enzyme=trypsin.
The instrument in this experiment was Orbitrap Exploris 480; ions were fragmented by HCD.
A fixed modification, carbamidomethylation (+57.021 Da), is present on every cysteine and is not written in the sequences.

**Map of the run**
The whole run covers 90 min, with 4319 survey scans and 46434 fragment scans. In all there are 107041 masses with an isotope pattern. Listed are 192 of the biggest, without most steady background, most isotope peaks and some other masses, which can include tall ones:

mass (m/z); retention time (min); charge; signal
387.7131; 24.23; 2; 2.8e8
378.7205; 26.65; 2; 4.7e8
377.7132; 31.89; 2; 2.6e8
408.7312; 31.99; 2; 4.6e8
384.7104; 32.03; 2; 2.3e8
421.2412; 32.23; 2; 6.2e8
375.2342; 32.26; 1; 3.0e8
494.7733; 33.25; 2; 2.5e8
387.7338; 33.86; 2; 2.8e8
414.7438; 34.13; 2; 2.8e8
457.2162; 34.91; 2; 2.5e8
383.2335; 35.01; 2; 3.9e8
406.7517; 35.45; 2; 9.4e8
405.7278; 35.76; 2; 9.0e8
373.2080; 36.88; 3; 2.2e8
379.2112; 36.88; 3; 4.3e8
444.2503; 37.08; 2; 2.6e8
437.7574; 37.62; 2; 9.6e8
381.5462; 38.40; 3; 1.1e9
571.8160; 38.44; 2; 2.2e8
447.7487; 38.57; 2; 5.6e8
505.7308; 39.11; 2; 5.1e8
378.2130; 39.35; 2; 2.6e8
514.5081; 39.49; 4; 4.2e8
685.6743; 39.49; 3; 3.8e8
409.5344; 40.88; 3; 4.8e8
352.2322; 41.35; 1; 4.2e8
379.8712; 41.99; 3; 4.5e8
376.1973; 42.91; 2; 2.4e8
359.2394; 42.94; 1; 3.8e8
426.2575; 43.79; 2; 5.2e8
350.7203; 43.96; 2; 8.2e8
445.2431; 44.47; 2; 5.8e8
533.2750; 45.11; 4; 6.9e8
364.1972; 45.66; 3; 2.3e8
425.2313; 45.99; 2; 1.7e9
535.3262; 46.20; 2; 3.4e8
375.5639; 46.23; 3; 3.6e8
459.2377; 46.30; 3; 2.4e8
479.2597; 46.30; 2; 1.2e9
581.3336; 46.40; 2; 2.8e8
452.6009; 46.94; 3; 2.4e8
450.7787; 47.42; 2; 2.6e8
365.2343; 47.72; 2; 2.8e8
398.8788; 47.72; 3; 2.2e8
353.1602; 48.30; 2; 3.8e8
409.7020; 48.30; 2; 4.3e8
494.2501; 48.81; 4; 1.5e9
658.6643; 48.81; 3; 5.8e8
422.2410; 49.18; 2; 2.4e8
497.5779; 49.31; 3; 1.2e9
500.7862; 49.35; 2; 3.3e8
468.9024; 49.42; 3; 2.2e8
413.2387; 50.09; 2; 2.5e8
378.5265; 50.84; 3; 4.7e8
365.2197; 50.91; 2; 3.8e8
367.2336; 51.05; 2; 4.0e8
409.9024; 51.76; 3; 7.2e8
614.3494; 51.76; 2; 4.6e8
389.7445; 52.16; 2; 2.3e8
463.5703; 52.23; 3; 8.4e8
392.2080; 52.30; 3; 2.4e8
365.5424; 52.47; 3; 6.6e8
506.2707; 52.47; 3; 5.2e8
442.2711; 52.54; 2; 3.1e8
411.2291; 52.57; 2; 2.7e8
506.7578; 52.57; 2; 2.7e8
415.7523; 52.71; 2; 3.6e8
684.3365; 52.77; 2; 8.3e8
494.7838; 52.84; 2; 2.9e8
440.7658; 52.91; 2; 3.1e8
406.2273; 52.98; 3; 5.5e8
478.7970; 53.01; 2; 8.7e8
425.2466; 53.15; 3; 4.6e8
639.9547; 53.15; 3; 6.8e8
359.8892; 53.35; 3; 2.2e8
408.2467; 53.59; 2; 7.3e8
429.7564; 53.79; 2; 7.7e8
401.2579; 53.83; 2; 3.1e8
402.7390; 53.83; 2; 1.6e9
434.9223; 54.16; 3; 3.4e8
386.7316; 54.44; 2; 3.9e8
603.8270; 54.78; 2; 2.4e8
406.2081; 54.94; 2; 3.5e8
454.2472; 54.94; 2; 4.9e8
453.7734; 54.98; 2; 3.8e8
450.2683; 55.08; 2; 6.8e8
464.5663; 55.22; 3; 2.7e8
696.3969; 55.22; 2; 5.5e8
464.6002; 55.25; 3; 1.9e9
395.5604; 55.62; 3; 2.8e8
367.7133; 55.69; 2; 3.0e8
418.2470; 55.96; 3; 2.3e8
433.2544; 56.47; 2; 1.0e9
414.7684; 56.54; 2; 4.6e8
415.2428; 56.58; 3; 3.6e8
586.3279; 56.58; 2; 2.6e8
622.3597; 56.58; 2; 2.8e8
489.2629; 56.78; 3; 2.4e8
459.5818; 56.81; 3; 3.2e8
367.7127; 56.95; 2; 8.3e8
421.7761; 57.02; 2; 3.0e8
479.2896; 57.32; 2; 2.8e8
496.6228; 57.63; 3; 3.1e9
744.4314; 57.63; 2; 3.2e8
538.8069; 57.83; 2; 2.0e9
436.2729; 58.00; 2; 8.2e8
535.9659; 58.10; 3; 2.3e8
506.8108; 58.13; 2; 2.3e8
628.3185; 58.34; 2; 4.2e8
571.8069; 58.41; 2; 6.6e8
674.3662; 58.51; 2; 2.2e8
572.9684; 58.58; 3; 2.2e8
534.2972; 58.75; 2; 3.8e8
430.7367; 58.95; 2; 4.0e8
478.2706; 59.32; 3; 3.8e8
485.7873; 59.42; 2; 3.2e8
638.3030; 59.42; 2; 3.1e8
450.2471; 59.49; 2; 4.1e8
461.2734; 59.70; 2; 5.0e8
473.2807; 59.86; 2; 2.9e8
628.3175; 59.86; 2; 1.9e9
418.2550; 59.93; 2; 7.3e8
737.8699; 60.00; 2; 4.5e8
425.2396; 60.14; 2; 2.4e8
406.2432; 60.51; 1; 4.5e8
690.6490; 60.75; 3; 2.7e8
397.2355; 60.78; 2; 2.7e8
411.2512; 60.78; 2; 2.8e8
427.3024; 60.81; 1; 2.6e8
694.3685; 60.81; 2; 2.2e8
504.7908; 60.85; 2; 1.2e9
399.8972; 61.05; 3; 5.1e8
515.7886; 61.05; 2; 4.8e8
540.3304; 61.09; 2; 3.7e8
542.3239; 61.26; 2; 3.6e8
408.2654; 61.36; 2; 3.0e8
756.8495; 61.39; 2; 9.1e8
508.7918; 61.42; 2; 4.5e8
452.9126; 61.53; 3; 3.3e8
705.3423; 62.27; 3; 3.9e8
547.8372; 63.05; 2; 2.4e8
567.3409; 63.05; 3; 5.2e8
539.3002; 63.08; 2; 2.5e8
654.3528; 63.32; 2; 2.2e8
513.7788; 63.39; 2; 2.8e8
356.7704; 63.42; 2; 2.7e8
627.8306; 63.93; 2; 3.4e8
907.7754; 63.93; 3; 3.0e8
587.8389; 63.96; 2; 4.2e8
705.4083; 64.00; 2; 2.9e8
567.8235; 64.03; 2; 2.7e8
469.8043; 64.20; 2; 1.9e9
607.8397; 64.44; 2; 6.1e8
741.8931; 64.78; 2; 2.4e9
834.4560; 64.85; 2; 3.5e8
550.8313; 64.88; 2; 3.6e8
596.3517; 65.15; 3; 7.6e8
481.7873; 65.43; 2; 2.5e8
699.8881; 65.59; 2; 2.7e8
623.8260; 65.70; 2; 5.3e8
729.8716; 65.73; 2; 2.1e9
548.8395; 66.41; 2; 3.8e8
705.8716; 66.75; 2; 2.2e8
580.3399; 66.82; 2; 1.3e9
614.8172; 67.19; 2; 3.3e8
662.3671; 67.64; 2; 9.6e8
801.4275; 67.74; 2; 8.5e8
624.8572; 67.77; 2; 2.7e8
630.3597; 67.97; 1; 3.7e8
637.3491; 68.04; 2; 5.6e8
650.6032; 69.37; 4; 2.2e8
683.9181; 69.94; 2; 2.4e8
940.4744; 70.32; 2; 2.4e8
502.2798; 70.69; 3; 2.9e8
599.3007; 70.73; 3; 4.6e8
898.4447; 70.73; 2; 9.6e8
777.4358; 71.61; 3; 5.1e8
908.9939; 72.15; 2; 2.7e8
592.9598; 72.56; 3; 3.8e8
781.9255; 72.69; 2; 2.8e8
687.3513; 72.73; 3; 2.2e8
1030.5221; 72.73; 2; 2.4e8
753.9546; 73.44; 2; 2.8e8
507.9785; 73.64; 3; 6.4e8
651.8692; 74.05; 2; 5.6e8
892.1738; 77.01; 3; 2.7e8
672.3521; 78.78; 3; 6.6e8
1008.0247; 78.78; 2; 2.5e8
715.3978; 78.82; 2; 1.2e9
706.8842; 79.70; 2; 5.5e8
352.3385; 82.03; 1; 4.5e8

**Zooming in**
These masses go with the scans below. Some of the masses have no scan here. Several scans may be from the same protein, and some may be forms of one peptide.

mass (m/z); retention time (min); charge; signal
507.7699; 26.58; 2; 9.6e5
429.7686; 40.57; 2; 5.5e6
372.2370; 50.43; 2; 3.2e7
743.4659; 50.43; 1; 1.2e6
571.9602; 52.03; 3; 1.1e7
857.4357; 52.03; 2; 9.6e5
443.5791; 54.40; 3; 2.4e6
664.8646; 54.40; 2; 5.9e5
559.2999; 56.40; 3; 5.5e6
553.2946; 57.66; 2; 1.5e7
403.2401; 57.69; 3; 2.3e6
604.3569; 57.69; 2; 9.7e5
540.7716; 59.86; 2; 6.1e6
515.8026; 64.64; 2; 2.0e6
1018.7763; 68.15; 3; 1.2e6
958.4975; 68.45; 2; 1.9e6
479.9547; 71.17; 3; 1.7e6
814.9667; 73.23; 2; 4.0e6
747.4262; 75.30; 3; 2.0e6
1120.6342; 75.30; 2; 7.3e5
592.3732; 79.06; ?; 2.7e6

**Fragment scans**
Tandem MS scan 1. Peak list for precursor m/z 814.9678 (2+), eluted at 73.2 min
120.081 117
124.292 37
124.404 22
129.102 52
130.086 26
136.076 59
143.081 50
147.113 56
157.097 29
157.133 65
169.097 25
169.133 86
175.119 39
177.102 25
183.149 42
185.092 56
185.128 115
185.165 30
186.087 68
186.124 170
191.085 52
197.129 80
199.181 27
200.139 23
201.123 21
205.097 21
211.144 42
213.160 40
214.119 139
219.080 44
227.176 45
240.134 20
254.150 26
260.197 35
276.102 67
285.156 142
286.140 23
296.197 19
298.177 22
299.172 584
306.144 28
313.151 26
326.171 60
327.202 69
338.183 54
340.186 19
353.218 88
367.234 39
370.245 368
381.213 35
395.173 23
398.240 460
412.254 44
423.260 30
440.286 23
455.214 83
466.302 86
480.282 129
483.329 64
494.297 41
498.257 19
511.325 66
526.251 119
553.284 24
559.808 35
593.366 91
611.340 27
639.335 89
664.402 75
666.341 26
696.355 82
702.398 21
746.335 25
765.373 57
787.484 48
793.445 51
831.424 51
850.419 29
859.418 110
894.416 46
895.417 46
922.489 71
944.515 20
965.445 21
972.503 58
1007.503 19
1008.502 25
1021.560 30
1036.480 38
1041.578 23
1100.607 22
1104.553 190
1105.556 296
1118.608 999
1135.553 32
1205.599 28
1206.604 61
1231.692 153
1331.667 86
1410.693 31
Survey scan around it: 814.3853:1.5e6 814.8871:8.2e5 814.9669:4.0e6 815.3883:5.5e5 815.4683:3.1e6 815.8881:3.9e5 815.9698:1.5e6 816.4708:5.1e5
Peak identities:
| m/z | ion |
|---|---|
| 147.113 | y1 +K |
| 260.197 | y2 +L |
| 423.260 | y3 +Y |
| 480.282 | y4 +G |
| 593.366 | y5 +L |
| 664.402 | y6 +A |
| 793.445 | y7 +E |
| 922.489 | y8 +E |
| 1021.560 | y9 +V |
| 1118.608 | y10 +P |
| 559.808 | y10++ |
| 1231.692 | y11 +I |
| 185.128 | b2 +LA |
| 299.172 | b3 +N |
| 398.240 | b4 +V |
| 511.325 | b5 +I |
| 129.102 | y1-H2O |
| 130.086 | y1-NH3 |
| 1100.607 | y10-H2O |
| 381.213 | b4-NH3 |
| 494.297 | b5-NH3 |
| 157.133 | a2 |
| 370.245 | a4 |
| 483.329 | a5 |
| 169.133 | int PV-CO |
| 183.149 | int IP-CO |
| 185.165 | int VI-CO |
| 186.087 | int AN |
| 186.124 | int NV-CO |
| 197.129 | int PV |
| 211.144 | int IP |
| 213.160 | int VI |
| 214.119 | int NV |
| 285.156 | int ANV |
| 326.171 | int PVE |
| 327.202 | int NVI |
| 455.214 | int PVEE |
| 526.251 | int PVEEA |
| 639.335 | int PVEEAL |
| 136.076 | Imm-Y |
Top candidate: LANVIPVEEALGYLK - 99%

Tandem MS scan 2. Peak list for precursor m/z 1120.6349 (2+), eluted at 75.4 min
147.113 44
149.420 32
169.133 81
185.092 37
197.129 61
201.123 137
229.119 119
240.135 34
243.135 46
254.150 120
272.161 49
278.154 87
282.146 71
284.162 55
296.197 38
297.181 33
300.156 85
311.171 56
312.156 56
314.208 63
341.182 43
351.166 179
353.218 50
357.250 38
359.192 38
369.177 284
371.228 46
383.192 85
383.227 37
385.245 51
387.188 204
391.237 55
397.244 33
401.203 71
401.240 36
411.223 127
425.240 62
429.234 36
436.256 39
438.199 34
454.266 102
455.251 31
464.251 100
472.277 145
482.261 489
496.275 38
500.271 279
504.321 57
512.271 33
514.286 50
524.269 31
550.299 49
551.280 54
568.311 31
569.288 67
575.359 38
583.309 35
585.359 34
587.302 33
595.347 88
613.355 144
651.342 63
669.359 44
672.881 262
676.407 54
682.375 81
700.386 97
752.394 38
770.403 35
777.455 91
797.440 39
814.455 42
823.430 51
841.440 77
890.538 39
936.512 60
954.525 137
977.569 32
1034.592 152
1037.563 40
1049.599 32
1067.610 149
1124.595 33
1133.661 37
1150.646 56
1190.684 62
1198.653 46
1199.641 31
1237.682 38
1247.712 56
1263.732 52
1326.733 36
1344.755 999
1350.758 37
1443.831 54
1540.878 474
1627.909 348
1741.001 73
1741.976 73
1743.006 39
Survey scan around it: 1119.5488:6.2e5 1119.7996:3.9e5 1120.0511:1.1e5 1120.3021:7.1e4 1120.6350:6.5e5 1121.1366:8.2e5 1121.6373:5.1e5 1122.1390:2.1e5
Peak identities:
| m/z | ion |
|---|---|
| 147.113 | y1 +K |
| 278.154 | y2 +M |
| 391.237 | y3 +I |
| 504.321 | y4 +L |
| 575.359 | y5 +A |
| 676.407 | y6 +T |
| 777.455 | y7 +T |
| 890.538 | y8 +L |
| 977.569 | y9 +S |
| 1034.592 | y10 +G |
| 1133.661 | y11 +V |
| 1190.684 | y12 +G |
| 1247.712 | y13 +G |
| 1344.755 | y14 +P |
| 672.881 | y14++ |
| 1443.831 | y15 +V |
| 1540.878 | y16 +P |
| 1627.909 | y17 +S |
| 814.455 | y17++ |
| 1741.001 | y18 +I |
| 229.119 | b2 +EV |
| 300.156 | b3 +A |
| 387.188 | b4 +S |
| 500.271 | b5 +L |
| 613.355 | b6 +I |
| 700.386 | b7 +S |
| 797.440 | b8 +P |
| 282.146 | b3-H2O |
| 369.177 | b4-H2O |
| 482.261 | b5-H2O |
| 595.347 | b6-H2O |
| 682.375 | b7-H2O |
| 201.123 | a2 |
| 272.161 | a3 |
| 359.192 | a4 |
| 472.277 | a5 |
| 585.359 | a6 |
| 169.133 | int PV-CO |
| 185.092 | int SP |
| 197.129 | int PV |
| 254.150 | int VPG |
| 284.162 | int SPV |
| 296.197 | int SLI-H2O |
| 311.171 | int VPGG |
| 314.208 | int SLI |
| 371.228 | int VASL |
| 385.245 | int ASLI |
| 397.244 | int ISPV |
| 401.240 | int SLIS |
Top candidate: EVASLISPVPGGVGSLTTALIMK - 99%

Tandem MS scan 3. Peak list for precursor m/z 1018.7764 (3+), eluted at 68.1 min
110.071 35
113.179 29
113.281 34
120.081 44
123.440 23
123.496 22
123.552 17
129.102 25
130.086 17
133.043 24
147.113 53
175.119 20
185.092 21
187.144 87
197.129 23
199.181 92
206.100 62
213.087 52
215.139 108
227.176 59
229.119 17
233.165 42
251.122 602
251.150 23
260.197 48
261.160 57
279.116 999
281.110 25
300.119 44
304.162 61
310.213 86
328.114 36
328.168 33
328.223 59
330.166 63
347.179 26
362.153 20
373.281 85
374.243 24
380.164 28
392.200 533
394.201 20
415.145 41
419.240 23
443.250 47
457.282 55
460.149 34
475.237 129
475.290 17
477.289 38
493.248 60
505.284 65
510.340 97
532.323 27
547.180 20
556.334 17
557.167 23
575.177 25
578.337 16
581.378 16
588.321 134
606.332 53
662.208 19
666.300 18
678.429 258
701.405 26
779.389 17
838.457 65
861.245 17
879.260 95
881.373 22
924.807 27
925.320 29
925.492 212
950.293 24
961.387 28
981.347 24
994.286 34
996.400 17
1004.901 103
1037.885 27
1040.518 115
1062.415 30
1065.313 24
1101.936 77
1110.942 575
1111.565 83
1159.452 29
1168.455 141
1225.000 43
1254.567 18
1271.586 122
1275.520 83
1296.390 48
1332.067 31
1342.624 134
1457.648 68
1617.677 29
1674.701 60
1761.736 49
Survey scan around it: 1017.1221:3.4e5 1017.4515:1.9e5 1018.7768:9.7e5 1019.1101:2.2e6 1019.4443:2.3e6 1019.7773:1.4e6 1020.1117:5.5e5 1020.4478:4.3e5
Peak identities:
| m/z | ion |
|---|---|
| 147.113 | y1 +K |
| 260.197 | y2 +L |
| 373.281 | y3 +L |
| 187.144 | y3++ |
| 510.340 | y4 +H |
| 581.378 | y5 +A |
| 678.429 | y6 +P |
| 838.457 | y7 +C |
| 925.492 | y8 +S |
| 1040.518 | y9 +D |
| 1111.565 | y10 +A |
| 1271.586 | y11 +C |
| 1342.624 | y12 +A |
| 1457.648 | y13 +D |
| 1617.677 | y14 +C |
| 1674.701 | y15 +G |
| 1761.736 | y16 +S |
| 881.373 | y16++ |
| 961.387 | y17++ +C |
| 1004.901 | y18++ +S |
| 1062.415 | y19++ +D |
| 1110.942 | y20++ +P |
| 1168.455 | y21++ +D |
| 1225.000 | y22++ +I |
| 1275.520 | y23++ +T |
| 1332.067 | y24++ +I |
| 279.116 | b2 +MF |
| 392.200 | b3 +I |
| 505.284 | b4 +I |
| 606.332 | b5 +T |
| 129.102 | y1-H2O |
| 130.086 | y1-NH3 |
| 1254.567 | y11-NH3 |
| 1101.936 | y20-H2O++ |
| 1159.452 | y21-H2O++ |
| 588.321 | b5-H2O |
| 701.405 | b6-H2O |
| 251.122 | a2 |
| 477.289 | a4 |
| 578.337 | a5 |
| 185.092 | int DP-CO |
| 197.129 | int IT-H2O |
| 199.181 | int II-CO |
| 213.087 | int DP |
| 215.139 | int IT |
| 227.176 | int II |
| 229.119 | int ID |
| 233.165 | int FI-CO |
| 251.150 | int HL |
| 261.160 | int FI |
| 300.119 | int PDS |
| 310.213 | int IIT-H2O |
| 328.114 | int DPD |
| 328.223 | int IIT |
| 330.166 | int TID |
| 374.243 | int FII |
| 415.145 | int DPDS |
| 419.240 | int PAHL |
| 443.250 | int ITID |
| 460.149 | int PDSC |
| 475.290 | int FIIT |
| 532.323 | int PAHLL |
| 547.180 | int PDSCS |
| 110.071 | Imm-H |
| 120.081 | Imm-F |
| 133.043 | Imm-C(cam) |
Top candidate: MFIITIDPDSCSGCDACADSCPAHLLK - 99%

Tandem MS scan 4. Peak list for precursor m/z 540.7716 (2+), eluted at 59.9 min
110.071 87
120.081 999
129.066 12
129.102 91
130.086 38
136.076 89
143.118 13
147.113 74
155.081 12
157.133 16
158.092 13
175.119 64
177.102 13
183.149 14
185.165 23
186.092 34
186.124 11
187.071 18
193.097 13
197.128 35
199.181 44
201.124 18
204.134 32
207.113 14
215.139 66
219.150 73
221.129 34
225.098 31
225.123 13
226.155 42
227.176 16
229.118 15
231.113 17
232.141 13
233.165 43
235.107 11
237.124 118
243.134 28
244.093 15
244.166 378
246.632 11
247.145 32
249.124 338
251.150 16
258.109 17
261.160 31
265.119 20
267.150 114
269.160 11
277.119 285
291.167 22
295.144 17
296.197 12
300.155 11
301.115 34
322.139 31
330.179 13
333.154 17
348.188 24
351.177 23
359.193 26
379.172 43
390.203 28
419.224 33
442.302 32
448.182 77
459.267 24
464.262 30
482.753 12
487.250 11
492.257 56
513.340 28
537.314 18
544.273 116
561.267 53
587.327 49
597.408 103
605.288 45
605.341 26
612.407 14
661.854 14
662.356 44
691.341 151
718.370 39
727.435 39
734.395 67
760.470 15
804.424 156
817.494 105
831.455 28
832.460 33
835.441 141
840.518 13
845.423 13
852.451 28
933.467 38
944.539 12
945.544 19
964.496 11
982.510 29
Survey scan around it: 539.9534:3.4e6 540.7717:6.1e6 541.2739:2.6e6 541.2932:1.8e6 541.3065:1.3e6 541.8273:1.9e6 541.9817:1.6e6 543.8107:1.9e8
Peak identities:
| m/z | ion |
|---|---|
| 147.113 | y1 +K |
| 244.166 | y2 +P |
| 359.193 | y3 +D |
| 487.250 | y4 +Q |
| 544.273 | y5 +G |
| 691.341 | y6 +F |
| 804.424 | y7 +L |
| 933.467 | y8 +E |
| 277.119 | b2 +FE |
| 390.203 | b3 +L |
| 129.102 | y1-H2O |
| 130.086 | y1-NH3 |
| 226.155 | y2-H2O |
| 249.124 | a2 |
| 215.139 | int EL-CO |
| 225.123 | int EL-H2O |
| 233.165 | int LF-CO |
| 243.134 | int EL |
| 244.093 | int QD |
| 261.160 | int LF |
| 301.115 | int GQD |
| 333.154 | int FGQ |
| 448.182 | int FGQD |
| 120.081 | Imm-F |
Top candidate: FELFGQDPK - 99%
Probably co-isolated: FFPGSHLILGEAGSGK/3 at m/z 539.62, with y2 204.134, y3 291.167, b2 295.144, y4 348.188, y5 419.224, y7 605.288, y8 718.370, y9 831.455, y10 944.539

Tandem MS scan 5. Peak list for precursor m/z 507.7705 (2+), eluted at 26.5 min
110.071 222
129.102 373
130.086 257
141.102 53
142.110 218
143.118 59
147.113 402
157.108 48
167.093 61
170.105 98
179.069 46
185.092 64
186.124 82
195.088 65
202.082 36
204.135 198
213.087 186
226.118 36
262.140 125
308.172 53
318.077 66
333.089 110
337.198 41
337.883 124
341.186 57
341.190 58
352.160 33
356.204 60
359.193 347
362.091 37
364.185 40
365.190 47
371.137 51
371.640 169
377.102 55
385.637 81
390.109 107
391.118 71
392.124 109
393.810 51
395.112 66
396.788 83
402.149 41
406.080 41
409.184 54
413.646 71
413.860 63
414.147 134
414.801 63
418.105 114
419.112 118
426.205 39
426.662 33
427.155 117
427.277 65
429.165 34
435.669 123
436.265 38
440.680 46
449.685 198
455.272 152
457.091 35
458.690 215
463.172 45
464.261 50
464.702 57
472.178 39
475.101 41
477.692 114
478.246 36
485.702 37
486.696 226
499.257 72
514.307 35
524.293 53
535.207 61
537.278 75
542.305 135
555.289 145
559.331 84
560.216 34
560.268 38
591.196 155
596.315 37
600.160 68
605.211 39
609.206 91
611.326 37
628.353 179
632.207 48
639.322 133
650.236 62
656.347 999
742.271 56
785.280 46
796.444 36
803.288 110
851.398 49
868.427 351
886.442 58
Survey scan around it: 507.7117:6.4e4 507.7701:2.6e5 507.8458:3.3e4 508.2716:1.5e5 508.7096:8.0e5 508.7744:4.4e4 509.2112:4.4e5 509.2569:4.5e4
Peak identities:
| m/z | ion |
|---|---|
| 147.113 | y1 +K |
| 262.140 | y2 +D |
| 359.193 | y3 +P |
| 560.268 | y5 +SN |
| 356.204 | b3 +RQA |
| 455.272 | b4 +V |
| 542.305 | b5 +S |
| 656.347 | b6 +N |
| 868.427 | b8 +PD |
| 129.102 | y1-H2O |
| 130.086 | y1-NH3 |
| 341.186 | y3-H2O |
| 524.293 | b5-H2O |
| 639.322 | b6-NH3 |
| 851.398 | b8-NH3 |
| 426.205 | b8-NH3++ |
| 427.277 | a4 |
| 514.307 | a5 |
| 628.353 | a6 |
| 499.257 | parent-NH3++ |
Top candidate: RQAVSNPDK - 99%

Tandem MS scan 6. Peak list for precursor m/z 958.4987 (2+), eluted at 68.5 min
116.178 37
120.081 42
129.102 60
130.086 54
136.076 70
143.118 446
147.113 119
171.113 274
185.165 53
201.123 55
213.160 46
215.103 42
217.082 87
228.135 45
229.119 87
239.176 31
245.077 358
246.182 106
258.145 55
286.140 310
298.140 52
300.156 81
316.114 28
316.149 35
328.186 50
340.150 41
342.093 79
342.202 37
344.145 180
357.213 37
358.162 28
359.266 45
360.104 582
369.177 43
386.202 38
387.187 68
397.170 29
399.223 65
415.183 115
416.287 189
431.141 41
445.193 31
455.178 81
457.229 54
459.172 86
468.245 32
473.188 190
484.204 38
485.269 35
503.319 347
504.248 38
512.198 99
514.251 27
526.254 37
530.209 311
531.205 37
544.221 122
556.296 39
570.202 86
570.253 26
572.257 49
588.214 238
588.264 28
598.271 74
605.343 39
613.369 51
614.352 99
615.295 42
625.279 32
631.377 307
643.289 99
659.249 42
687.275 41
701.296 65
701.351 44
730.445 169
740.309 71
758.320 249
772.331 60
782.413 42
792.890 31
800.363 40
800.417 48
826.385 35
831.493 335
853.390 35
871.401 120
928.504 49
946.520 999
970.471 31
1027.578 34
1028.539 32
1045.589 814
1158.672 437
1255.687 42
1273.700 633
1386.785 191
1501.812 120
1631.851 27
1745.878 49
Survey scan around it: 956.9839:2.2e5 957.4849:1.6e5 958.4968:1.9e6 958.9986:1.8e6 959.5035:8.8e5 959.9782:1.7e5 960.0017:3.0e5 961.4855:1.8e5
Peak identities:
| m/z | ion |
|---|---|
| 147.113 | y1 +K |
| 246.182 | y2 +V |
| 359.266 | y3 +L |
| 416.287 | y4 +G |
| 503.319 | y5 +S |
| 631.377 | y6 +Q |
| 730.445 | y7 +V |
| 831.493 | y8 +T |
| 946.520 | y9 +D |
| 1045.589 | y10 +V |
| 1158.672 | y11 +L |
| 1273.700 | y12 +D |
| 1386.785 | y13 +L |
| 1501.812 | y14 +D |
| 1745.878 | y16 +DE |
| 171.113 | b2 +AV |
| 286.140 | b3 +D |
| 415.183 | b4 +E |
| 530.209 | b5 +D |
| 643.289 | b6 +L |
| 758.320 | b7 +D |
| 871.401 | b8 +L |
| 970.471 | b9 +V |
| 129.102 | y1-H2O |
| 130.086 | y1-NH3 |
| 613.369 | y6-H2O |
| 614.352 | y6-NH3 |
| 928.504 | y9-H2O |
| 1027.578 | y10-H2O |
| 1255.687 | y12-H2O |
| 397.170 | b4-H2O |
| 512.198 | b5-H2O |
| 625.279 | b6-H2O |
| 740.309 | b7-H2O |
| 853.390 | b8-H2O |
| 143.118 | a2 |
| 258.145 | a3 |
| 387.187 | a4 |
| 615.295 | a6 |
| 185.165 | int LV-CO |
| 201.123 | int TV |
| 213.160 | int LV |
| 215.103 | int VD |
| 217.082 | int DT |
| 228.135 | int VQ |
| 229.119 | int DL |
| 245.077 | int DE |
| 298.140 | int VDT-H2O |
| 316.149 | int VDT |
| 328.186 | int DLV |
| 340.150 | int EDL-H2O |
| 342.093 | int DED-H2O |
| 342.202 | int LDL |
| 344.145 | int VDE |
| 357.213 | int SGLV |
| 358.162 | int EDL |
| 360.104 | int DED |
| 386.202 | int QSGL |
| 457.229 | int DLDL |
| 459.172 | int VDED |
| 473.188 | int DEDL |
Top candidate: AVDEDLDLVDTVQSGLVK - 99%

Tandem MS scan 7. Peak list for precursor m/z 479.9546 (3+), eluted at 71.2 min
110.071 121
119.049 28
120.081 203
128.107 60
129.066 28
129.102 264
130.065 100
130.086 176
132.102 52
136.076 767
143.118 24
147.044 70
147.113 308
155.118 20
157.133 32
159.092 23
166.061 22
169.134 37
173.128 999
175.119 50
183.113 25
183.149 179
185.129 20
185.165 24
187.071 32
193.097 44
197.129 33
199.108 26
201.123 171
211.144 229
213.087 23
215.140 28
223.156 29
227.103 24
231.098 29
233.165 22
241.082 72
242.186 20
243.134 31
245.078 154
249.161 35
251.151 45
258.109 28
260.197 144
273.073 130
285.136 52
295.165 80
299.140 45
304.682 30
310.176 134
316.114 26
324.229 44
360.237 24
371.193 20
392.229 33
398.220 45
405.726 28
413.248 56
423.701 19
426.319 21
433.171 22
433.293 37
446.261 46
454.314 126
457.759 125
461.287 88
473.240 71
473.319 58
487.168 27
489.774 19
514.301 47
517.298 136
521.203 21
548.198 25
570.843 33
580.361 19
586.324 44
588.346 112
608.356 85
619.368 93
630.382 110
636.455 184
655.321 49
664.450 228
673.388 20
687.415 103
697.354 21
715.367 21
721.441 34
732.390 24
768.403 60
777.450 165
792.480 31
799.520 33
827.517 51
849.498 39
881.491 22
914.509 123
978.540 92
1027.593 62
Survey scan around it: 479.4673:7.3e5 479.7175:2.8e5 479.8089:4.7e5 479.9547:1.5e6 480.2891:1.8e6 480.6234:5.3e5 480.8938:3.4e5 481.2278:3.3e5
Peak identities:
| m/z | ion |
|---|---|
| 147.113 | y1 +K |
| 260.197 | y2 +I |
| 446.261 | y4 +GE |
| 517.298 | y5 +A |
| 630.382 | y6 +L |
| 777.450 | y7 +F |
| 914.509 | y8 +H |
| 457.759 | y8++ |
| 1027.593 | y9 +L |
| 514.301 | y9++ |
| 570.843 | y10++ +L |
| 619.368 | y11++ +P |
| 413.248 | y11+++ |
| 201.123 | b2 +TV |
| 129.102 | y1-H2O |
| 130.086 | y1-NH3 |
| 242.186 | y2-H2O |
| 183.113 | b2-H2O |
| 173.128 | a2 |
| 258.109 | int AGE |
| 324.229 | int PLL |
| 371.193 | int LAGE |
| 398.220 | int LHF |
| 461.287 | int PLLH |
| 608.356 | int PLLHF |
| 721.441 | int PLLHFL |
| 110.071 | Imm-H |
| 120.081 | Imm-F |
Top candidate: TVPLLHFLAGEIK - 99%

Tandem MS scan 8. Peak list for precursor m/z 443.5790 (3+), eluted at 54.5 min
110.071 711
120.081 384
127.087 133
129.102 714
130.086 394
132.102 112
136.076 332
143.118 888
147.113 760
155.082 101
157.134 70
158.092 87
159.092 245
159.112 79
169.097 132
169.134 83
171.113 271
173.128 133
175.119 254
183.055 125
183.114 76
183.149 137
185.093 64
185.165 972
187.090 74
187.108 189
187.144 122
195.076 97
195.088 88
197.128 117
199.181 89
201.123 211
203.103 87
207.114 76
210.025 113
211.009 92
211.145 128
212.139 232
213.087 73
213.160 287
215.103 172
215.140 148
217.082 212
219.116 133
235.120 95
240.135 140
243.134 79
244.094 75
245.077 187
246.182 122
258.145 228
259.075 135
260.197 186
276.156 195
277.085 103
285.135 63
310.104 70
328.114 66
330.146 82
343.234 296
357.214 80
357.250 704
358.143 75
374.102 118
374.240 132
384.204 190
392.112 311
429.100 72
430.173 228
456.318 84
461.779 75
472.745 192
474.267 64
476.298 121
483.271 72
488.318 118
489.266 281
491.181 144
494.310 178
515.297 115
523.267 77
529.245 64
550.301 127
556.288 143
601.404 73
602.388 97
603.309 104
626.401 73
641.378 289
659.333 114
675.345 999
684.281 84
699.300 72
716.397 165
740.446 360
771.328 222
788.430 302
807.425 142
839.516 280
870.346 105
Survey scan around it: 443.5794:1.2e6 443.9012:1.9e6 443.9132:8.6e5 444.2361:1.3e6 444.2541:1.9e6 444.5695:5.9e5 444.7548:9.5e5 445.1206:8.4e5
Peak identities:
| m/z | ion |
|---|---|
| 147.113 | y1 +K |
| 276.156 | y2 +E |
| 807.425 | y7 |
| 472.745 | y8++ +H |
| 523.267 | y9++ +T |
| 171.113 | b2 +AV |
| 129.102 | y1-H2O |
| 130.086 | y1-NH3 |
| 258.145 | y2-H2O |
| 187.090 | y3-H2O++ |
| 143.118 | a2 |
| 110.071 | Imm-H |
| 120.081 | Imm-F |
Top candidate: AVLTHGFLVDEK - 99%
Probably co-isolated: VDEM[Oxidation]VVFHPLK/3 at m/z 443.90, with b2 215.103, y2 260.197, y3 357.250, b4 491.181, y4 494.310, y5 641.378, y6 740.446, y7 839.516

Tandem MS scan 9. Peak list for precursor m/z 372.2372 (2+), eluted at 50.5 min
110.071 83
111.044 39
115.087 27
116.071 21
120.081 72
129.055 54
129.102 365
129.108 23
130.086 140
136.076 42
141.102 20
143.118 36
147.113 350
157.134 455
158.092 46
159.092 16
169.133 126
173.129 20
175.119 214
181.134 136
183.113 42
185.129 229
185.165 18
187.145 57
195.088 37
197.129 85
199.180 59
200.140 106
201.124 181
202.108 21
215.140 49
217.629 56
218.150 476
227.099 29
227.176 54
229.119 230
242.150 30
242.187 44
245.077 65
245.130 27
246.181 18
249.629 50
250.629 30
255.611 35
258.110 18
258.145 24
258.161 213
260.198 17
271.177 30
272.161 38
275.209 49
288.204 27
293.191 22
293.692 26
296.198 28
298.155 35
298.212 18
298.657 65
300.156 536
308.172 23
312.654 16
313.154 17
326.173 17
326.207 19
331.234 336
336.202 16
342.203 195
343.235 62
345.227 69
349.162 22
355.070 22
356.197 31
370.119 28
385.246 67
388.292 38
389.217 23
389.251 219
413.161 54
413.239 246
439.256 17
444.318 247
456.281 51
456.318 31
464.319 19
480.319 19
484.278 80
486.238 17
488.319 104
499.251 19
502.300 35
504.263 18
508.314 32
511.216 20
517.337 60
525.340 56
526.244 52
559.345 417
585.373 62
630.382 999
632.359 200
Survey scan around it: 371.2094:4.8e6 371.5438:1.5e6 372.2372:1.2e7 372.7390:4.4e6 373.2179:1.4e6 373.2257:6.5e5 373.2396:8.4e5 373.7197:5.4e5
Peak identities:
| m/z | ion |
|---|---|
| 147.113 | y1 +K |
| 218.150 | y2 +A |
| 331.234 | y3 +L |
| 444.318 | y4 +I |
| 559.345 | y5 +D |
| 630.382 | y6 +A |
| 185.129 | b2 +IA |
| 300.156 | b3 +D |
| 413.239 | b4 +I |
| 129.102 | y1-H2O |
| 130.086 | y1-NH3 |
| 200.140 | y2-H2O |
| 201.124 | y2-NH3 |
| 508.314 | b5-H2O |
| 157.134 | a2 |
| 272.161 | a3 |
| 385.246 | a4 |
| 199.180 | int IL-CO |
| 227.176 | int IL |
| 229.119 | int DI |
| 298.212 | int ILA |
| 342.203 | int DIL |
Top candidate: IADILAK - 90%
Probably co-isolated: AM[Oxidation]HGLPVTIR/3 at m/z 370.87, with y1 175.119, y2 288.204, y3 389.251, b4 413.161, y4 488.319, b5 526.244, y5 585.373

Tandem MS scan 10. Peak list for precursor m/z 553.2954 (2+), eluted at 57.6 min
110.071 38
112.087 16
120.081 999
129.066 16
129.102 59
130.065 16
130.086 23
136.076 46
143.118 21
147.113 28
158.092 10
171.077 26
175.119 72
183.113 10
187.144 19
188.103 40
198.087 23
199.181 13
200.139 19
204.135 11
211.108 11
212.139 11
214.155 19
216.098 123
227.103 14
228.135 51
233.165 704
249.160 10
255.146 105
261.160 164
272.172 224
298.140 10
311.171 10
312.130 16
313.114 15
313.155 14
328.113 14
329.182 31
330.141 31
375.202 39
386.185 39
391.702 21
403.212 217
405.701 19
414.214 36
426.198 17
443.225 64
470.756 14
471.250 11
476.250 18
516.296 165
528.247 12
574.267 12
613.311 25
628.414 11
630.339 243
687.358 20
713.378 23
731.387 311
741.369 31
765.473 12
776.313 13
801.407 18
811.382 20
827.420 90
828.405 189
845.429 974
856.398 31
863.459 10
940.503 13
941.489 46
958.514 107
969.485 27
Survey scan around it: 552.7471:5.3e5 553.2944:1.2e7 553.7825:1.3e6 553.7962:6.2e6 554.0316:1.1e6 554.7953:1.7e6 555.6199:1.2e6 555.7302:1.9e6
Peak identities:
| m/z | ion |
|---|---|
| 175.119 | y1 +R |
| 272.172 | y2 +P |
| 403.212 | y3 +M |
| 516.296 | y4 +I |
| 630.339 | y5 +N |
| 731.387 | y6 +T |
| 845.429 | y7 +N |
| 958.514 | y8 +L |
| 261.160 | b2 +FL |
| 375.202 | b3 +N |
| 476.250 | b4 +T |
| 158.092 | y1-NH3 |
| 255.146 | y2-NH3 |
| 386.185 | y3-NH3 |
| 613.311 | y5-NH3 |
| 713.378 | y6-H2O |
| 827.420 | y7-H2O |
| 828.405 | y7-NH3 |
| 414.214 | y7-H2O++ |
| 940.503 | y8-H2O |
| 941.489 | y8-NH3 |
| 470.756 | y8-H2O++ |
| 471.250 | y8-NH3++ |
| 233.165 | a2 |
| 188.103 | int NT-CO |
| 198.087 | int NT-H2O |
| 200.139 | int LN-CO |
| 216.098 | int NT |
| 228.135 | int LN |
| 311.171 | int LNT-H2O |
| 312.130 | int NTN-H2O |
| 329.182 | int LNT |
| 330.141 | int NTN |
| 443.225 | int LNTN |
| 112.087 | Imm-R-NH3 |
| 120.081 | Imm-F |
Top candidate: FLNTNIMPR - 99%

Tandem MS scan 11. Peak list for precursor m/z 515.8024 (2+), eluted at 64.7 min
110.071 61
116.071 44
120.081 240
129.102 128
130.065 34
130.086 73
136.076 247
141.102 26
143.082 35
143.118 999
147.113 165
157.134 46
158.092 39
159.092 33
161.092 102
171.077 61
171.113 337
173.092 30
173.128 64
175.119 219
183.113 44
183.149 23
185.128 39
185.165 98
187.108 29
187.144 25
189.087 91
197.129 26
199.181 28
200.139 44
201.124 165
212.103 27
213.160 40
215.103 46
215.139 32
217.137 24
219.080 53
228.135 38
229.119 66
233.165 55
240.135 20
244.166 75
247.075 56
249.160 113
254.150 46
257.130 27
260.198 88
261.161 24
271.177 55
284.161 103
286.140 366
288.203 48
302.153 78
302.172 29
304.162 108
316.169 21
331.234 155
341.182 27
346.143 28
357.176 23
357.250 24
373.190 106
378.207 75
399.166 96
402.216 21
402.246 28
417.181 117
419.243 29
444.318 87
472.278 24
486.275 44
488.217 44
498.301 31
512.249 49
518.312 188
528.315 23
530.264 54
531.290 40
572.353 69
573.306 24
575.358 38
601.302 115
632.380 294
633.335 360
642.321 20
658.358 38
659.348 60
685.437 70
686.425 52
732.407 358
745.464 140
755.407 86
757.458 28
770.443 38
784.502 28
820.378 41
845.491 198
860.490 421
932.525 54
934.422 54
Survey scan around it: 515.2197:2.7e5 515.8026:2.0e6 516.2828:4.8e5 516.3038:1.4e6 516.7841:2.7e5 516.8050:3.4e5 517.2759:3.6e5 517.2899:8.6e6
Peak identities:
| m/z | ion |
|---|---|
| 147.113 | y1 +K |
| 260.198 | y2 +L |
| 331.234 | y3 +A |
| 444.318 | y4 +I |
| 575.358 | y5 +M |
| 632.380 | y6 +G |
| 745.464 | y7 +L |
| 860.490 | y8 +D |
| 171.113 | b2 +AV |
| 286.140 | b3 +D |
| 129.102 | y1-H2O |
| 130.086 | y1-NH3 |
| 143.118 | a2 |
| 302.153 | int LGM |
| 316.169 | int MIA |
| 373.190 | int GMIA |
| 417.181 | int DLGM |
Top candidate: AVDLGMIALK - 99%

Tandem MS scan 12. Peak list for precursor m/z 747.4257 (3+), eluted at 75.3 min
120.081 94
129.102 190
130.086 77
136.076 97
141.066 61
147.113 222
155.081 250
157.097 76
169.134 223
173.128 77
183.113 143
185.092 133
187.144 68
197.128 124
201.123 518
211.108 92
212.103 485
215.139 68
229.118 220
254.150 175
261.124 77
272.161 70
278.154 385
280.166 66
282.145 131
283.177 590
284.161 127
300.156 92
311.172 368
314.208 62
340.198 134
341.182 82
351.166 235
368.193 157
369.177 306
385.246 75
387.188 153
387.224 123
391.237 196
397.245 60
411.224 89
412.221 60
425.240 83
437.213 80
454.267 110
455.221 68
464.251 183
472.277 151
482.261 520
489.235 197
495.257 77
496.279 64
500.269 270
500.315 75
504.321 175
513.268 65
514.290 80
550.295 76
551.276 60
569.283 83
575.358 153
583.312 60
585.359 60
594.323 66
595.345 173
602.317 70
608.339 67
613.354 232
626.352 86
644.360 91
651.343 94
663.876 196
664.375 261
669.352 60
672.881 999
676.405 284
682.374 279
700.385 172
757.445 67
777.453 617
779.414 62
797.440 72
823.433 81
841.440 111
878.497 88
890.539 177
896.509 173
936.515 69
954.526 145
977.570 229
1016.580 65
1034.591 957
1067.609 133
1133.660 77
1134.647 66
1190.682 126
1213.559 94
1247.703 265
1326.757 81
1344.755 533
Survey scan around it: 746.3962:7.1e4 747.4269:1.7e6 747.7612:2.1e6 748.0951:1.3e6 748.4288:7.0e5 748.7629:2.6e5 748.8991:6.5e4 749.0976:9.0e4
The same neutral mass as scan 2, in a different charge state and at about the same time. The peaks in common include that scan's y8, y9, y10, y11, y12, y13, y14 and y14++.
Peak identities:
| m/z | ion |
|---|---|
| 147.113 | y1 +K |
| 278.154 | y2 +M |
| 391.237 | y3 +I |
| 504.321 | y4 +L |
| 575.358 | y5 +A |
| 676.405 | y6 +T |
| 777.453 | y7 +T |
| 890.539 | y8 +L |
| 977.570 | y9 +S |
| 1034.591 | y10 +G |
| 1133.660 | y11 +V |
| 1190.682 | y12 +G |
| 1247.703 | y13 +G |
| 1344.755 | y14 +P |
| 672.881 | y14++ |
| 229.118 | b2 +EV |
| 300.156 | b3 +A |
| 387.188 | b4 +S |
| 500.269 | b5 +L |
| 613.354 | b6 +I |
| 700.385 | b7 +S |
| 797.440 | b8 +P |
| 896.509 | b9 +V |
| 129.102 | y1-H2O |
| 130.086 | y1-NH3 |
| 261.124 | y2-NH3 |
| 1016.580 | y10-H2O |
| 663.876 | y14-H2O++ |
| 211.108 | b2-H2O |
| 282.145 | b3-H2O |
| 369.177 | b4-H2O |
| 482.261 | b5-H2O |
| 595.345 | b6-H2O |
| 682.374 | b7-H2O |
| 878.497 | b9-H2O |
| 201.123 | a2 |
| 272.161 | a3 |
| 472.277 | a5 |
| 585.359 | a6 |
| 155.081 | int PG |
| 157.097 | int GV |
| 169.134 | int PV-CO |
| 185.092 | int SP |
| 187.144 | int LT-CO |
| 197.128 | int PV |
| 212.103 | int PGG |
| 215.139 | int LT |
| 254.150 | int VPG |
| 284.161 | int SPV |
| 311.172 | int VPGG |
| 314.208 | int SLI |
| 368.193 | int PGGVG |
| 385.246 | int ASLI |
| 387.224 | int LTTA |
| 397.245 | int ISPV |
| 664.375 | y14-H2O++ isotope |
Top candidate: EVASLISPVPGGVGSLTTALIMK - 99%

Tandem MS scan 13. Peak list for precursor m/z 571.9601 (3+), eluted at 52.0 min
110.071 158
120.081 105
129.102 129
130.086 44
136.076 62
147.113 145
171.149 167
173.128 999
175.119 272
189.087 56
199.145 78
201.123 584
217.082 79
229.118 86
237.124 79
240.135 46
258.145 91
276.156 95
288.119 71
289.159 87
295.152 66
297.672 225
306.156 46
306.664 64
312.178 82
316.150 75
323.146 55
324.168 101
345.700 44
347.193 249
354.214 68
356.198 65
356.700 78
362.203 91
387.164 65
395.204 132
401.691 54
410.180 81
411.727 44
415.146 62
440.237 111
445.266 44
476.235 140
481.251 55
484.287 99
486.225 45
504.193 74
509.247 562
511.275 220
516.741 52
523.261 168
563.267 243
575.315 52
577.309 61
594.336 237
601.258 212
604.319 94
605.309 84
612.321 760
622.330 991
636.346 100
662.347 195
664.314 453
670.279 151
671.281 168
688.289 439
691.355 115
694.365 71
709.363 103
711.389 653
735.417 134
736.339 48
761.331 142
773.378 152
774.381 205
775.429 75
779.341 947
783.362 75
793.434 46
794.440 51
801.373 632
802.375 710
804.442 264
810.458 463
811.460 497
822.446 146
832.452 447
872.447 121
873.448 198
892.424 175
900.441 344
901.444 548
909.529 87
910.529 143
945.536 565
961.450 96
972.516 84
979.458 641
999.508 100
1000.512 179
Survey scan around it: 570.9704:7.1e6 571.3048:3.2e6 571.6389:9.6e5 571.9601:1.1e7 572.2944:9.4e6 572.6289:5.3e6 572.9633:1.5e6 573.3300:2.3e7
Peak identities:
| m/z | ion |
|---|---|
| 147.113 | y1 +K |
| 276.156 | y2 +E |
| 347.193 | y3 +A |
| 476.235 | y4 +E |
| 563.267 | y5 +S |
| 664.314 | y6 +T |
| 779.341 | y7 +D |
| 892.424 | y8 +I |
| 979.458 | y9 +S |
| 324.168 | b3 +VSH |
| 395.204 | b4 +A |
| 509.247 | b5 +N |
| 622.330 | b6 +I |
| 735.417 | b7 +L |
| 822.446 | b8 +S |
| 411.727 | b8++ |
| 129.102 | y1-H2O |
| 130.086 | y1-NH3 |
| 258.145 | y2-H2O |
| 761.331 | y7-H2O |
| 961.450 | y9-H2O |
| 306.156 | b3-H2O |
| 604.319 | b6-H2O |
| 605.309 | b6-NH3 |
| 804.442 | b8-H2O |
| 481.251 | a5 |
| 594.336 | a6 |
| 288.119 | int SEA |
| 316.150 | int SID |
| 323.146 | int HAN |
| 410.180 | int SHAN |
| 110.071 | Imm-H |
Top candidate: VSHANILSIDTSEAEK - 99%
Probably co-isolated: RDDVDSLVVVTAQHR/3 at m/z 570.64, with y1 175.119, y2 312.178, b3 387.164, y3 440.237, y4 511.275, b5 601.258, y5 612.321, b6 688.289, y6 711.389, b7 801.373, y7 810.458, b8 900.441, y8 909.529, b9 999.508

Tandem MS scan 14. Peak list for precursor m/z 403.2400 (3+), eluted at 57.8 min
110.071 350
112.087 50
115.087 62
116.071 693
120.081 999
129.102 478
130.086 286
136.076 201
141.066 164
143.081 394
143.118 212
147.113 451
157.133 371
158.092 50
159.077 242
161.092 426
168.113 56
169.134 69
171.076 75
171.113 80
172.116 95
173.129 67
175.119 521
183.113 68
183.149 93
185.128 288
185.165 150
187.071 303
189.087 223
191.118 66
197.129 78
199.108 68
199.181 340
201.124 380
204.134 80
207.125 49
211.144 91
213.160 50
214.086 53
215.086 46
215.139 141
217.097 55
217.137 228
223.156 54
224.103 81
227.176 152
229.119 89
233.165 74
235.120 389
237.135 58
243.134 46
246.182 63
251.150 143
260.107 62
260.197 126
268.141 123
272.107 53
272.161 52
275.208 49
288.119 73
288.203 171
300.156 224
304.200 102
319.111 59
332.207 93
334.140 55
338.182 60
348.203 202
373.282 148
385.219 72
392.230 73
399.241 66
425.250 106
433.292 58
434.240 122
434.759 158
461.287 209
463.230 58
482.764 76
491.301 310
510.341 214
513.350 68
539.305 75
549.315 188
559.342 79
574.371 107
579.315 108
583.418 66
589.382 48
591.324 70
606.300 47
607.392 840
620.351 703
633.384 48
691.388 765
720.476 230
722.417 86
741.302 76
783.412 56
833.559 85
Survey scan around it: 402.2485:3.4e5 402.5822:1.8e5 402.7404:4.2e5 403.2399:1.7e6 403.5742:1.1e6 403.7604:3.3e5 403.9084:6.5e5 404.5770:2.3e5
Peak identities:
| m/z | ion |
|---|---|
| 147.113 | y1 +K |
| 260.197 | y2 +L |
| 373.282 | y3 +L |
| 510.341 | y4 +H |
| 607.392 | y5 +P |
| 304.200 | y5++ |
| 720.476 | y6 +L |
| 833.559 | y7 +I |
| 189.087 | b2 +ST |
| 129.102 | y1-H2O |
| 130.086 | y1-NH3 |
| 171.076 | b2-H2O |
| 161.092 | a2 |
| 288.119 | int TGE |
| 300.156 | int GEI |
| 348.203 | int LPH |
| 461.287 | int ILPH |
| 110.071 | Imm-H |
Top candidate: STGEILPHLLK - 99%

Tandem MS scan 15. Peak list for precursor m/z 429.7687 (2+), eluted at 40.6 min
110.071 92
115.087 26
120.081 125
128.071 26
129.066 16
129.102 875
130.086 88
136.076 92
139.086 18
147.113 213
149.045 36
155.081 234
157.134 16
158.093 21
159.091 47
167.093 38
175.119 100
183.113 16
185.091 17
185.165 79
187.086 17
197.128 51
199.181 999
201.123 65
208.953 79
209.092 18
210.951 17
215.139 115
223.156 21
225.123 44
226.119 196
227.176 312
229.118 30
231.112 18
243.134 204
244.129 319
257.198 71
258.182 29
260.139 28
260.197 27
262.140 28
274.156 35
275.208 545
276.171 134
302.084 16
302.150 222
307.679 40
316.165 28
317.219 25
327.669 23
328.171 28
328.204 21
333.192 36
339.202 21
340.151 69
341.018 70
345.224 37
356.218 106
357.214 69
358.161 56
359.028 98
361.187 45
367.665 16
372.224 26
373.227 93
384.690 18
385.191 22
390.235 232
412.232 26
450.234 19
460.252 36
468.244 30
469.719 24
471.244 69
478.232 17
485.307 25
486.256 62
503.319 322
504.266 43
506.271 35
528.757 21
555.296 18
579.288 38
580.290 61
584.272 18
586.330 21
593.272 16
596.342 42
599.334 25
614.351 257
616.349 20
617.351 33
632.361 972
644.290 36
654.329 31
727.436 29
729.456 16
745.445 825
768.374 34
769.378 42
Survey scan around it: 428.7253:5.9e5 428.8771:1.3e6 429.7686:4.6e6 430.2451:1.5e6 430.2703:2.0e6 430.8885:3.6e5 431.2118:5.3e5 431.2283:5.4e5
Peak identities:
| m/z | ion |
|---|---|
| 147.113 | y1 +K |
| 275.208 | y2 +K |
| 390.235 | y3 +D |
| 503.319 | y4 +I |
| 632.361 | y5 +E |
| 745.445 | y6 +L |
| 373.227 | y6++ |
| 227.176 | b2 +IL |
| 356.218 | b3 +E |
| 129.102 | y1-H2O |
| 130.086 | y1-NH3 |
| 257.198 | y2-H2O |
| 258.182 | y2-NH3 |
| 372.224 | y3-H2O |
| 485.307 | y4-H2O |
| 614.351 | y5-H2O |
| 307.679 | y5-H2O++ |
| 727.436 | y6-H2O |
| 199.181 | a2 |
| 201.123 | int ID-CO |
| 215.139 | int LE-CO |
| 225.123 | int LE-H2O |
| 229.118 | int ID |
| 243.134 | int LE |
| 244.129 | int DK |
| 340.151 | int EID-H2O |
| 357.214 | int IDK |
| 358.161 | int EID |
| 471.244 | int LEID |
| 486.256 | int EIDK |
Top candidate: ILEIDKK - 90%

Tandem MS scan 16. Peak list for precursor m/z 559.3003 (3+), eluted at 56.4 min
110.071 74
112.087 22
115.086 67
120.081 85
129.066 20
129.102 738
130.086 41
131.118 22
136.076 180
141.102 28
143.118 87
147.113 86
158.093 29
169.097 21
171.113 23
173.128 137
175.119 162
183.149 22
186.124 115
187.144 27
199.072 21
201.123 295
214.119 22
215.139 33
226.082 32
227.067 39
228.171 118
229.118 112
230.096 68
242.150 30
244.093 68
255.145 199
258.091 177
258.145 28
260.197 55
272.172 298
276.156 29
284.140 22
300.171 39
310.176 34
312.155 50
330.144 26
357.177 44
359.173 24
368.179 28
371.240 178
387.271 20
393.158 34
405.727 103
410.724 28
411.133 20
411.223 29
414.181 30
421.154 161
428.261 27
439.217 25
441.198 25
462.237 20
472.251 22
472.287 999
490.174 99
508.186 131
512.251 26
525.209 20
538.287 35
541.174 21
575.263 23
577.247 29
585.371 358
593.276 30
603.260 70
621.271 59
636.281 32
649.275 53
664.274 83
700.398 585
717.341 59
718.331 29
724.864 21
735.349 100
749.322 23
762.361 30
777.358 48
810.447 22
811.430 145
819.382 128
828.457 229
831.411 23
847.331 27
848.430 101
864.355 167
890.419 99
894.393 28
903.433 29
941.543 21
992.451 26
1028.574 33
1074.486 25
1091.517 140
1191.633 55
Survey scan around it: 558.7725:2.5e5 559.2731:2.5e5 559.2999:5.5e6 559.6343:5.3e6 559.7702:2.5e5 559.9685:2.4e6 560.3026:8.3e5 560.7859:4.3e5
Peak identities:
| m/z | ion |
|---|---|
| 175.119 | y1 +R |
| 272.172 | y2 +P |
| 371.240 | y3 +V |
| 186.124 | y3++ |
| 472.287 | y4 +T |
| 585.371 | y5 +I |
| 700.398 | y6 +D |
| 828.457 | y7 +Q |
| 941.543 | y8 +I |
| 1028.574 | y9 +S |
| 1191.633 | y10 +Y |
| 724.864 | y12++ +PC |
| 228.171 | b2 +VK |
| 735.349 | b6 |
| 368.179 | b6++ |
| 848.430 | b7 +I |
| 1091.517 | b9 +QD |
| 158.093 | y1-NH3 |
| 255.145 | y2-NH3 |
| 810.447 | y7-H2O |
| 811.430 | y7-NH3 |
| 405.727 | y7-H2O++ |
| 717.341 | b6-H2O |
| 359.173 | b6-H2O++ |
| 831.411 | b7-NH3 |
| 1074.486 | b9-NH3 |
| 173.128 | int SI-CO |
| 187.144 | int IT-CO |
| 201.123 | int SI |
| 215.139 | int IT |
| 229.118 | int DI |
| 230.096 | int PC-CO |
| 242.150 | int IQ |
| 244.093 | int QD |
| 258.091 | int PC |
| 357.177 | int IQD |
| 411.133 | int CYS |
| 421.154 | int PCY |
| 508.186 | int PCYS |
| 621.271 | int PCYSI |
| 112.087 | Imm-R-NH3 |
| 136.076 | Imm-Y |
Top candidate: VKPCYSIQDITVPR - 98%

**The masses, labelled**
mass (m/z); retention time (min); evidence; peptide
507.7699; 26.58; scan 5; RQAVSNPDK
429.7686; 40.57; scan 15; ILEIDKK
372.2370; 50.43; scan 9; IADILAK
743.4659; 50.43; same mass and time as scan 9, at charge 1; IADILAK
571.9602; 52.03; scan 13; VSHANILSIDTSEAEK
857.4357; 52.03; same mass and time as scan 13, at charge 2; VSHANILSIDTSEAEK
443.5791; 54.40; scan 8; AVLTHGFLVDEK
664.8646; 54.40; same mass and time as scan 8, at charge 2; AVLTHGFLVDEK
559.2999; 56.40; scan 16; VKPCYSIQDITVPR
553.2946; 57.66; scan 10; FLNTNIMPR
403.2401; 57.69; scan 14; STGEILPHLLK
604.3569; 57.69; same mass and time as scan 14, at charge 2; STGEILPHLLK
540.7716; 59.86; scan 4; FELFGQDPK
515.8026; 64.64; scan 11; AVDLGMIALK
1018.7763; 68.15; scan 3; MFIITIDPDSCSGCDACADSCPAHLLK
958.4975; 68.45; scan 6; AVDEDLDLVDTVQSGLVK
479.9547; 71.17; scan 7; TVPLLHFLAGEIK
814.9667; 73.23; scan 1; LANVIPVEEALGYLK
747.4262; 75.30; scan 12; EVASLISPVPGGVGSLTTALIMK
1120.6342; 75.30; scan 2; EVASLISPVPGGVGSLTTALIMK
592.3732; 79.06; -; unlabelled